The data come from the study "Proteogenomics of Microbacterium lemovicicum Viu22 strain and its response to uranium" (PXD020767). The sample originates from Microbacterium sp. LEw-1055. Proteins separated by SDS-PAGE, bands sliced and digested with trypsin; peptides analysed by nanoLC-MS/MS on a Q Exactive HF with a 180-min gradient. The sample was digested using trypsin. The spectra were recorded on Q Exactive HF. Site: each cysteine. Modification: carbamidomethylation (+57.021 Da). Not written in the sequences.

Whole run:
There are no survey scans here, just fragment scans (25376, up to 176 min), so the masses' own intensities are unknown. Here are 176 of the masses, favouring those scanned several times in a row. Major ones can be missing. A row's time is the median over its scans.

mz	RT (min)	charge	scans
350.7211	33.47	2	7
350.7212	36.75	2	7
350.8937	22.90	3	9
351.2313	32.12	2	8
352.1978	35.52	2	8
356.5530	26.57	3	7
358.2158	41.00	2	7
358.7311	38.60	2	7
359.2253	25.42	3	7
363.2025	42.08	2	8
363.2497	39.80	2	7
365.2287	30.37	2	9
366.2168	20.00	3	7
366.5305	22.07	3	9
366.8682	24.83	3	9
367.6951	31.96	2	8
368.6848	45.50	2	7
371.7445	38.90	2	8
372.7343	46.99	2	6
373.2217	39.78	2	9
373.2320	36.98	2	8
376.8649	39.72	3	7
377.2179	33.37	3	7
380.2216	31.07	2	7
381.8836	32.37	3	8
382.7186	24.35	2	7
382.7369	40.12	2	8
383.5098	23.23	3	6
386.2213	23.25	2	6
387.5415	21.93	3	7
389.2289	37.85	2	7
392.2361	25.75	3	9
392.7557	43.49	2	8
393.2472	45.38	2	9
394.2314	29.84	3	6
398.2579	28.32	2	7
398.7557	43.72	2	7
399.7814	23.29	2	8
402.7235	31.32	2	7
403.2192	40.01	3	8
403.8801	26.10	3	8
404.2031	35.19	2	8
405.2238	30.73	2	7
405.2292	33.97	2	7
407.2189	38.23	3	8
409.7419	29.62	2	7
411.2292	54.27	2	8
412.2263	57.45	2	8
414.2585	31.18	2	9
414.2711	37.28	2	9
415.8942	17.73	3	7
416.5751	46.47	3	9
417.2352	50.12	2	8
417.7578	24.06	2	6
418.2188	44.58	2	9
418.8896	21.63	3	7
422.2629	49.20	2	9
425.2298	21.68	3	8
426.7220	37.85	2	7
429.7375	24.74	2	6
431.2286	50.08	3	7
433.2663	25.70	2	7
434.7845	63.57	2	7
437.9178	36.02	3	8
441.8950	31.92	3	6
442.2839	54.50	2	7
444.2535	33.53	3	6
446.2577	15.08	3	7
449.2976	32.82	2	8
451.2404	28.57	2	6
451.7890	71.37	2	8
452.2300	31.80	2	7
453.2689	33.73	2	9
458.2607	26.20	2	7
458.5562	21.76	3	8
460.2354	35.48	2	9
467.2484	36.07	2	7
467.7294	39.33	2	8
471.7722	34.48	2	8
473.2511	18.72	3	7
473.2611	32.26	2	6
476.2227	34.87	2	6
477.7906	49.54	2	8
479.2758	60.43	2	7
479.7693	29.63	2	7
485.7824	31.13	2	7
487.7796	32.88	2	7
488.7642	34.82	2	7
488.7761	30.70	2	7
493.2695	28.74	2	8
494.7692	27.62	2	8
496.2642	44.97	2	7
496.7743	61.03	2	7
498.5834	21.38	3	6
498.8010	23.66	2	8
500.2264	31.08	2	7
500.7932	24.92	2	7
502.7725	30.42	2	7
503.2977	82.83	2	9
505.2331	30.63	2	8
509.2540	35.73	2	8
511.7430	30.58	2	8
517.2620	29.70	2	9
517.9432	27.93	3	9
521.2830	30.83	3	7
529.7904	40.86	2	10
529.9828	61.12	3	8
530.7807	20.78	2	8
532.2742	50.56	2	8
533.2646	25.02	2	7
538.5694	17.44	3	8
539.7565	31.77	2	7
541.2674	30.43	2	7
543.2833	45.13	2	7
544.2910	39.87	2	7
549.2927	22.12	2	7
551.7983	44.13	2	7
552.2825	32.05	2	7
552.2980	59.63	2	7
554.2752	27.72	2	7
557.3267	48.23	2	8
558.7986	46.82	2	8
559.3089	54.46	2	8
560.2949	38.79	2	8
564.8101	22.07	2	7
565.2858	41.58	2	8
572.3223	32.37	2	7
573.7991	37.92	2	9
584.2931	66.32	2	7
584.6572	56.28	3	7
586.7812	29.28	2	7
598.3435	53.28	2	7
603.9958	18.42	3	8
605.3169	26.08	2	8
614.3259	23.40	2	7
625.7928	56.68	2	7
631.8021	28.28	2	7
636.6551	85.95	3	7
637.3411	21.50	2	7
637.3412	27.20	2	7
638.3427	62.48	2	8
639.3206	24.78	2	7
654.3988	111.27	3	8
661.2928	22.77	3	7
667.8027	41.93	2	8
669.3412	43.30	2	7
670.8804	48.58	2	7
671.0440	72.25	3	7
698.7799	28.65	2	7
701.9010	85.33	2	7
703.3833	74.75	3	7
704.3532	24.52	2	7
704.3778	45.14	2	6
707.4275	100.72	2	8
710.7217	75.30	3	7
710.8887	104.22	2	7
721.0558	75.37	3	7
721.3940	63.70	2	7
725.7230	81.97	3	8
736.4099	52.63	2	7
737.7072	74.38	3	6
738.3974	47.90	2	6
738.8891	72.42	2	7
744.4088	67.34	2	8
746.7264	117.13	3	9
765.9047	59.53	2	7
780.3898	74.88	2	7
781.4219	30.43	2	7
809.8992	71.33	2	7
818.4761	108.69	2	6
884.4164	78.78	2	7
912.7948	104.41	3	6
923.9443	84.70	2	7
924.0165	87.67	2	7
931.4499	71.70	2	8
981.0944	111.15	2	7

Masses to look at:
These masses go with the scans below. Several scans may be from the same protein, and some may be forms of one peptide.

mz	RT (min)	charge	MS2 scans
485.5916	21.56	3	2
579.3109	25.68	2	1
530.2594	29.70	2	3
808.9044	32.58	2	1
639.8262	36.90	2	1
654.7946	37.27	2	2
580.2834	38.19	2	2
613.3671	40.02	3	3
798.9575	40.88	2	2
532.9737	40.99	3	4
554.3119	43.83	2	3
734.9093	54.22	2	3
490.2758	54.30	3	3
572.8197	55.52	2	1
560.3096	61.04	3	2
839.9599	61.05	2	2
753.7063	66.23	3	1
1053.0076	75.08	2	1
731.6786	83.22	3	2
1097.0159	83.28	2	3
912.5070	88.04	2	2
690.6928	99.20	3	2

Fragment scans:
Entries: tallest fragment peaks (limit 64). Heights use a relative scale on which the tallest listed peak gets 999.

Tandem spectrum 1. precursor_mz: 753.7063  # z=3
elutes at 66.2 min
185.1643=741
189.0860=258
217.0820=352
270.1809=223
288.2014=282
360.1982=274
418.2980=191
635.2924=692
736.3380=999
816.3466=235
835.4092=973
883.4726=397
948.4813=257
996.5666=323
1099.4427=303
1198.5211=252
Assigned peaks:
ion	m/z
a2	189.0860
b2	217.0820
y4	360.1982
y7	635.2924
y8	736.3380
b7	816.3466
y9	835.4092
y10	948.4813
b11	1198.5211
Assignment: SEAEDRQPGEVLIVTGMSGAGR, 90%

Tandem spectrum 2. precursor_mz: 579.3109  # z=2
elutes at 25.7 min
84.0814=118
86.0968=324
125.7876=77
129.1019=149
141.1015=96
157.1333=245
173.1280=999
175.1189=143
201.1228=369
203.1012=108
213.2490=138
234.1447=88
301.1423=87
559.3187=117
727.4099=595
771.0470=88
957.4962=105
Assigned peaks:
ion	m/z
a2	173.1280
y1	175.1189
b2	201.1228
y5	559.3187
y7	727.4099
y9	957.4962
Assignment: TVTEPAPTSVR, 90%

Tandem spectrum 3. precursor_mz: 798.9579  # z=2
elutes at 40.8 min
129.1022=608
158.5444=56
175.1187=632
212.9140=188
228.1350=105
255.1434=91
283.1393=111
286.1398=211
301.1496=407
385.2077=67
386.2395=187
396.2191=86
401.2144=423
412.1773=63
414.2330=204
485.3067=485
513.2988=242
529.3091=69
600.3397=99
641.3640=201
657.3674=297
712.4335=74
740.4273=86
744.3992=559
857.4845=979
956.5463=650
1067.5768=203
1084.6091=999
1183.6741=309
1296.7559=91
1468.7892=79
Assigned peaks:
ion	m/z
y1	175.1187
int. VQ	228.1350
b3-H2O	283.1393
int. GDL	286.1398
b3	301.1496
int. GDLV	385.2077
a4	386.2395
b4-H2O	396.2191
y3	401.2144
b4	414.2330
a5	485.3067
b5	513.2988
y4	529.3091
y5	600.3397
b6	641.3640
y6	657.3674
a7	712.4335
b7	740.4273
y7	744.3992
y8	857.4845
y9	956.5463
y10-NH3	1067.5768
y10	1084.6091
y11	1183.6741
y12	1296.7559
y14	1468.7892
Assignment: KGDLVQVISGAKPER, 99%
Protein: Large ribosomal subunit protein uL24 (rplX, A0A2K2XRT7, Microbacterium testaceum)

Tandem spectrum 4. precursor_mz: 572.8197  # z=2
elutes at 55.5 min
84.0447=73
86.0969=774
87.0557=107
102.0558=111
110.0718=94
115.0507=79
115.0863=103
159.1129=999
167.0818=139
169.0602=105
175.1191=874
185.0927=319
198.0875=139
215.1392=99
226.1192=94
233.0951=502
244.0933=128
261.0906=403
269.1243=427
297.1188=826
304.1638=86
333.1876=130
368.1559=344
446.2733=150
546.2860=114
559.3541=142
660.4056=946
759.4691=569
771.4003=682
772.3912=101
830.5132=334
Assigned peaks:
ion	m/z
E-H2O immonium	84.0447
L/I immonium	86.0969
int. GG-CO	87.0557
a1	102.0558
int. GG	115.0507
b2-H2O	169.0602
y1	175.1191
int. TL	215.1392
b3	244.0933
b4-H2O	297.1188
y3	333.1876
b5-H2O	368.1559
y4	446.2733
y5	559.3541
y6	660.4056
y7	759.4691
y8	830.5132
Assignment: EGGAAVTLLSAR, 99%

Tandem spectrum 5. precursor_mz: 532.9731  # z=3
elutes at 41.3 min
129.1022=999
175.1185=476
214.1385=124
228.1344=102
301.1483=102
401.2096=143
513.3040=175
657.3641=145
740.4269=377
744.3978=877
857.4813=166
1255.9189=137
Same neutral mass as scan 3, at another charge and at about the same time. Recurring here: scan 3's b3, b5, b7, y1, y3, y6, y7 and y8.
Assigned peaks:
ion	m/z
y1	175.1185
int. VQ	228.1344
b3	301.1483
y3	401.2096
b5	513.3040
y6	657.3641
b7	740.4269
y7	744.3978
y8	857.4813
Assignment: KGDLVQVISGAKPER, 99%
Protein: Large ribosomal subunit protein uL24 (rplX, A0A2K2XRT7, Microbacterium testaceum)

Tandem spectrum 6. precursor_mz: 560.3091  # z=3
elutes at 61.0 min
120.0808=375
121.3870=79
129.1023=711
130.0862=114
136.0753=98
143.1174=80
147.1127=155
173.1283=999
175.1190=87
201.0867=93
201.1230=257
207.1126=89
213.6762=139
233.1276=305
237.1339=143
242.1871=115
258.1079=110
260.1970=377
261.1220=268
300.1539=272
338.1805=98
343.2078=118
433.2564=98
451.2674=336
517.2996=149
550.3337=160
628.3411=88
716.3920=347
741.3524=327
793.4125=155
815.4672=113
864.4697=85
Assigned peaks:
ion	m/z
y1-H2O	129.1023
y1-NH3	130.0862
y1	147.1127
b2	237.1339
y2-H2O	242.1871
int. GAE	258.1079
y2	260.1970
b3	338.1805
b4-H2O	433.2564
b4	451.2674
y5	517.2996
b5	550.3337
y6-NH3	628.3411
y7	716.3920
b7	793.4125
y8	815.4672
b8	864.4697
Assignment: VHTLVQDAVAQGAELK, 99%

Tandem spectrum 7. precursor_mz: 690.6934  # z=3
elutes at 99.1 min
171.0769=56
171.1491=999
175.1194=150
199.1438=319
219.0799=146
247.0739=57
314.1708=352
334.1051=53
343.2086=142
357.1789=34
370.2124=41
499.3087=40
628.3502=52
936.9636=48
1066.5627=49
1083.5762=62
Assigned peaks:
ion	m/z
a2	171.1491
y1	175.1194
b2	199.1438
int. MS	219.0799
int. DM	247.0739
b3	314.1708
int. DMS	334.1051
y3	343.2086
int. DLGA	357.1789
y4	499.3087
y5	628.3502
y10-NH3	1066.5627
Assignment: VVDMSDLGAVAAALEERPAR, 90%

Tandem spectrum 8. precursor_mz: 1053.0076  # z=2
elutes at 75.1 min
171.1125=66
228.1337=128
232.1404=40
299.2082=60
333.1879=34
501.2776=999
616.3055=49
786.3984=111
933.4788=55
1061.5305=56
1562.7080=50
Assigned peaks:
ion	m/z
b2	171.1125
b3	228.1337
y2	232.1404
y3	333.1879
y5	501.2776
y6	616.3055
y9	933.4788
y10	1061.5305
Assignment: AVGVDTGGCNIQFAVDPATGR, 99%

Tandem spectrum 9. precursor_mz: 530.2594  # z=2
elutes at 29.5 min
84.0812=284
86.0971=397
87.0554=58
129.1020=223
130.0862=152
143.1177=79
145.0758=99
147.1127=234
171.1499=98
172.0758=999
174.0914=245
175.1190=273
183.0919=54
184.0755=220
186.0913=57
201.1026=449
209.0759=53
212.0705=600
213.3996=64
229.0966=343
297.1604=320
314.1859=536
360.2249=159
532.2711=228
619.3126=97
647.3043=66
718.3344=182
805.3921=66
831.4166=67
Assigned peaks:
ion	m/z
L/I immonium	86.0971
y1	175.1190
a2	201.1026
b2	229.0966
a3	314.1859
y4	532.2711
y6	718.3344
y7	831.4166
Assignment: MPLDADELR, 98%
Protein: Phosphotransferase (PWF71_16035, A0AAJ5VAQ5, Microbacterium maritypicum)

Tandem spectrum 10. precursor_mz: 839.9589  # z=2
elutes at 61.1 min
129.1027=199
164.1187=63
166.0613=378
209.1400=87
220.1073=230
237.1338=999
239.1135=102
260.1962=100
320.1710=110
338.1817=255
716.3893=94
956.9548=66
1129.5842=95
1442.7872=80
Same neutral mass as scan 6, at another charge and at about the same time. The peaks in common include that scan's b2, b3, y2 and y7.
Assigned peaks:
ion	m/z
y1-H2O	129.1027
a2	209.1400
b2	237.1338
int. HT	239.1135
y2	260.1962
b3-H2O	320.1710
b3	338.1817
y7	716.3893
y11	1129.5842
y14	1442.7872
Assignment: VHTLVQDAVAQGAELK, 90%

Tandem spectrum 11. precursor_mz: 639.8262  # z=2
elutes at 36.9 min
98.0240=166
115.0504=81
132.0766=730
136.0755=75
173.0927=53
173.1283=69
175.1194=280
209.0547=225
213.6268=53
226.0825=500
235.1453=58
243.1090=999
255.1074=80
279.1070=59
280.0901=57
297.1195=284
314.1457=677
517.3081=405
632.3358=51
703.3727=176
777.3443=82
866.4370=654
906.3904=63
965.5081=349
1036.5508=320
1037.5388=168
Assigned peaks:
ion	m/z
Y immonium	136.0755
int. TA	173.0927
y1	175.1194
b2-NH3	226.0825
b2	243.1090
b3-NH3	297.1195
b3	314.1457
y5	517.3081
y6	632.3358
y7	703.3727
y8	866.4370
y9	965.5081
y10	1036.5508
Assignment: NQAVYADAVTAR, 99%

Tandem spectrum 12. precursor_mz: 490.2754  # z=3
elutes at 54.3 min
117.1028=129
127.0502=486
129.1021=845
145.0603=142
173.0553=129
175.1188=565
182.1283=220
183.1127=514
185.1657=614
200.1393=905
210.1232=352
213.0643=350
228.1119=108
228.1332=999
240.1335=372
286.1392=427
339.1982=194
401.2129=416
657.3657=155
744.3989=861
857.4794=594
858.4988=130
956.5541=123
Against scan 5, this peptide measures about 128.09 Da lighter. Recurring here: that scan's y1, y3, y6, y7 and y8. Shifted by that mass: that scan's b3 to 173.0553 (b2 here).
Assigned peaks:
ion	m/z
a2	145.0603
b2	173.0553
y1	175.1188
b3	286.1392
y3	401.2129
y6	657.3657
y7	744.3989
y8	857.4794
y9	956.5541
Assignment: GDLVQVISGAKPER, 99%
Protein: Large ribosomal subunit protein uL24 (rplX, A0A2K2XRT7, Microbacterium testaceum)

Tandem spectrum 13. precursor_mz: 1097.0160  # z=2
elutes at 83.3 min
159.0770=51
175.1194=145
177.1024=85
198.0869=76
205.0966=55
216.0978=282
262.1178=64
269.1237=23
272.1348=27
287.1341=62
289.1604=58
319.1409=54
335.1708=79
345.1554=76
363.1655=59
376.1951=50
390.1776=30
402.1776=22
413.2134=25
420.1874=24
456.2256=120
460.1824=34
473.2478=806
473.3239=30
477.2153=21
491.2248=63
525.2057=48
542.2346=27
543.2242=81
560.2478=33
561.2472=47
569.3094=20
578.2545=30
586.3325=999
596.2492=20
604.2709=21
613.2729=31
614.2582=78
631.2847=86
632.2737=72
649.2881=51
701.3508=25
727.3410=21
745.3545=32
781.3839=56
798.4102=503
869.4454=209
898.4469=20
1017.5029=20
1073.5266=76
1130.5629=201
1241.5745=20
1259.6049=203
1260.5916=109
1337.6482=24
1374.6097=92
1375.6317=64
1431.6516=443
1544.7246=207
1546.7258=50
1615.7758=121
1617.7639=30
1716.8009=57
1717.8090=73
Assigned peaks:
ion	m/z
b2	159.0770
y1	175.1194
int. GF-CO	177.1024
b3-H2O	198.0869
int. GF	205.0966
b3	216.0978
int. FN	262.1178
int. NTA-H2O	269.1237
y2-NH3	272.1348
int. NTA	287.1341
y2	289.1604
int. GFN	319.1409
a4	335.1708
b4-H2O	345.1554
b4	363.1655
y3	376.1951
int. AGFN	390.1776
int. GFNT	420.1874
y4-NH3	456.2256
b5-NH3	460.1824
y4	473.2478
b5	477.2153
b6-H2O	560.2478
y5-NH3	569.3094
b6	578.2545
y5	586.3325
b7-H2O	631.2847
b7-NH3	632.2737
b7	649.2881
y6	701.3508
b8-NH3	745.3545
y7-NH3	781.3839
y7	798.4102
y8	869.4454
y10	1073.5266
y11	1130.5629
y12-H2O	1241.5745
y12	1259.6049
y13	1374.6097
y14	1431.6516
y15	1544.7246
y16	1615.7758
y17	1716.8009
y17 isotope	1717.8090
Assignment: SAGFNTALGDEGGFAPDLPSNR, 99%

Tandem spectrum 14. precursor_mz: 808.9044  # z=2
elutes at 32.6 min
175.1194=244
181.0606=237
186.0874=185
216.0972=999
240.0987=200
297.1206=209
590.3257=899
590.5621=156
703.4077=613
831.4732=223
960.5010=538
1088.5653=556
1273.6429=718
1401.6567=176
Assigned peaks:
ion	m/z
y1	175.1194
int. QG	186.0874
b2	216.0972
y6	590.3257
y7	703.4077
y8	831.4732
y9	960.5010
y10	1088.5653
y12	1273.6429
Assignment: SQQGQQEQLGSSLAR, 99%

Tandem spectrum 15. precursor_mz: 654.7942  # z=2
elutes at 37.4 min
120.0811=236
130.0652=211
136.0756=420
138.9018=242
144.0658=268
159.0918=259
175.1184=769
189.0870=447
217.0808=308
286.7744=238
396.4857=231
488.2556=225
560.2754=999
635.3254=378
Assigned peaks:
ion	m/z
F immonium	120.0811
y1	175.1184
a2	189.0870
b2	217.0808
y4	488.2556
y5	635.3254
Assignment: DTVDQDFAQNR, 90%
Protein: DNA 3'-5' helicase (DC432_05975, A0A2T7WQJ0, Microbacterium testaceum)

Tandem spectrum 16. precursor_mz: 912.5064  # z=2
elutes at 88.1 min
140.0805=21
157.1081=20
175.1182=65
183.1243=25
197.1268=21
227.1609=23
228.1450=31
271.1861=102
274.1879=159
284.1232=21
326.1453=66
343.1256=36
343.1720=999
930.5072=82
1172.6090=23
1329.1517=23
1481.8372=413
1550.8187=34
Assigned peaks:
ion	m/z
y1-H2O	157.1081
y1	175.1182
int. PV	197.1268
b2	228.1450
y2	274.1879
int. ADP	284.1232
b3-NH3	326.1453
b3	343.1720
y8	930.5072
y13	1481.8372
b14	1550.8187
Assignment: RADPVILEPLMSVEVR, 90%

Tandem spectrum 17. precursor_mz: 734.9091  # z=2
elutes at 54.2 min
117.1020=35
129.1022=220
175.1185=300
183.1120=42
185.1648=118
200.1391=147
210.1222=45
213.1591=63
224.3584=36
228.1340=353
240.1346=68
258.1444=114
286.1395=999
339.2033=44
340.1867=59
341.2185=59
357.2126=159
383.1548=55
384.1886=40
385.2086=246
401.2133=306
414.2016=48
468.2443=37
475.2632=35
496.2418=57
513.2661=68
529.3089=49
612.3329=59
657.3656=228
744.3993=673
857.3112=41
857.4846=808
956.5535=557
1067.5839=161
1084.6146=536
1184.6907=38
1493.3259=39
The same neutral mass as scan 12, in a different charge state and at about the same time. Recurring here: that scan's b3, y1, y3, y6, y7, y8 and y9.
Assigned peaks:
ion	m/z
y1	175.1185
int. LV-CO	185.1648
int. AK	200.1391
int. LV	213.1591
int. VQ	228.1340
a3	258.1444
b3	286.1395
int. LVQ	341.2185
a4	357.2126
y3-NH3	384.1886
b4	385.2086
y3	401.2133
b5-NH3	496.2418
b5	513.2661
y4	529.3089
b6	612.3329
y6	657.3656
y7	744.3993
y8	857.4846
y9	956.5535
y10-NH3	1067.5839
y10	1084.6146
Assignment: GDLVQVISGAKPER, 99%
Protein: Large ribosomal subunit protein uL24 (rplX, A0A2K2XRT7, Microbacterium testaceum)

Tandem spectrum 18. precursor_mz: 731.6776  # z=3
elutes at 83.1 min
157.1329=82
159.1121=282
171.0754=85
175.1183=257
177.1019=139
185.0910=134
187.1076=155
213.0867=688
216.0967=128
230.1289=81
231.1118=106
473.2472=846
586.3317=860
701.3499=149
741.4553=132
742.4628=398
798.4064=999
Same neutral mass as scan 13, at another charge and at about the same time. Recurring here: scan 13's b3, y1, y4, y5, y6 and y7.
Assigned peaks:
ion	m/z
y1	175.1183
int. PS	185.0910
int. PD	213.0867
b3	216.0967
y4	473.2472
y5	586.3317
y6	701.3499
y7	798.4064
Assignment: SAGFNTALGDEGGFAPDLPSNR, 90%

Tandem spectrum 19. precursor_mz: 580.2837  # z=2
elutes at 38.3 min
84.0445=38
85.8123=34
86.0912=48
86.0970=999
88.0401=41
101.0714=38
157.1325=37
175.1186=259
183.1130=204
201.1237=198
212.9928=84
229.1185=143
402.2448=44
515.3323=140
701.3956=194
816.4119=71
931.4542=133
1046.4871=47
Assigned peaks:
ion	m/z
E-H2O immonium	84.0445
L/I immonium	86.0970
D immonium	88.0401
Q immonium	101.0714
y1	175.1186
a2	201.1237
b2	229.1185
y3	402.2448
y4	515.3323
y6	701.3956
y7	816.4119
y8	931.4542
y9	1046.4871
Assignment: LDDDGEIQVR, 99%

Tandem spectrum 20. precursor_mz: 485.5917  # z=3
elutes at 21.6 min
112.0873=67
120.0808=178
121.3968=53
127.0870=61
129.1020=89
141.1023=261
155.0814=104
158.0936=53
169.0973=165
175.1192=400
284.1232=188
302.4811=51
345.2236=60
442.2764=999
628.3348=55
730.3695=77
Assigned peaks:
ion	m/z
R-NH3 immonium	112.0873
int. GP-CO	127.0870
int. PA-CO	141.1023
int. GP	155.0814
y1-NH3	158.0936
int. PA	169.0973
y1	175.1192
int. PAD	284.1232
y3	345.2236
y4	442.2764
y6	628.3348
b8	730.3695
Assignment: KTIDSGAGPADPAVR, 90%

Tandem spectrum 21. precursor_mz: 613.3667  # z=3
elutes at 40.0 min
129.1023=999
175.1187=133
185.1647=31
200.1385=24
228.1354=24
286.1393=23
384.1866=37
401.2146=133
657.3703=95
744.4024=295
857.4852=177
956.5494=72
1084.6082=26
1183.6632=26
Relative to scan 3, the neutral mass is about 241.18 Da heavier. The peaks in common include that scan's y1, y3, y6, y7, y8, y9, y10 and y11.
Assigned peaks:
ion	m/z
y1	175.1187
int. AK	200.1385
int. VQ	228.1354
int. GDL	286.1393
y3-NH3	384.1866
y3	401.2146
y6	657.3703
y7	744.4024
y8	857.4852
y9	956.5494
y10	1084.6082
y11	1183.6632
Assignment: IKKGDLVQVISGAKPER, 98%
Protein: Large ribosomal subunit protein uL24 (rplX, A0A2K2XRT7, Microbacterium testaceum)

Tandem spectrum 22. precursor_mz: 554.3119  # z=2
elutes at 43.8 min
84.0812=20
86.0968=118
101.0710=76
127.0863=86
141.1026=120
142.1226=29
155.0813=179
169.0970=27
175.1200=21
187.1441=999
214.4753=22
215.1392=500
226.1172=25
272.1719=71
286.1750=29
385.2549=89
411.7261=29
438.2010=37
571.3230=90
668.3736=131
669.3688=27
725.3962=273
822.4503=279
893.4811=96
Assigned peaks:
ion	m/z
L/I immonium	86.0968
int. PG-CO	127.0863
int. AP-CO	141.1026
int. PG	155.0813
int. AP	169.0970
y1	175.1200
a2	187.1441
b2	215.1392
int. APG	226.1172
y2	272.1719
b3	286.1750
y3	385.2549
y8++	411.7261
int. PGPGE	438.2010
y5	571.3230
y6	668.3736
y7	725.3962
y8	822.4503
y9	893.4811
Assignment: TIAPGPGEIPR, 99%

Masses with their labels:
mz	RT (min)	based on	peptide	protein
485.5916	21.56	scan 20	KTIDSGAGPADPAVR	-
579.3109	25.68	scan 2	TVTEPAPTSVR	-
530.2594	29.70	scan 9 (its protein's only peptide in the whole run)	MPLDADELR	Phosphotransferase (A0AAJ5VAQ5) (rests on one peptide)
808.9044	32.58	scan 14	SQQGQQEQLGSSLAR	-
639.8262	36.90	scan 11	NQAVYADAVTAR	-
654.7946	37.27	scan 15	DTVDQDFAQNR	DNA 3'-5' helicase (A0A2T7WQJ0)
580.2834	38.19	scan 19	LDDDGEIQVR	-
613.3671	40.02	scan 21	IKKGDLVQVISGAKPER	rplX
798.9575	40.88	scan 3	KGDLVQVISGAKPER	rplX
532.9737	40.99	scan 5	KGDLVQVISGAKPER	rplX
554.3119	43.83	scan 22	TIAPGPGEIPR	-
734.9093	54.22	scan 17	GDLVQVISGAKPER	rplX
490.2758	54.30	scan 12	GDLVQVISGAKPER	rplX
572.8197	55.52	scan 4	EGGAAVTLLSAR	-
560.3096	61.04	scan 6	VHTLVQDAVAQGAELK	-
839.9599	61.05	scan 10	VHTLVQDAVAQGAELK	-
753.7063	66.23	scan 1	SEAEDRQPGEVLIVTGMSGAGR	-
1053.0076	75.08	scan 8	AVGVDTGGCNIQFAVDPATGR	-
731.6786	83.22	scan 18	SAGFNTALGDEGGFAPDLPSNR	-
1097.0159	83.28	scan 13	SAGFNTALGDEGGFAPDLPSNR	-
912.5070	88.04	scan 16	RADPVILEPLMSVEVR	-
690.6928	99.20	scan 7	VVDMSDLGAVAAALEERPAR	-

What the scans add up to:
- Scans 3, 5, 12, 17 and 21: 3 peptides of Large ribosomal subunit protein uL24 (rplX, A0A2K2XRT7, Microbacterium testaceum). These scans cover residues 4-20 of its 119 residues.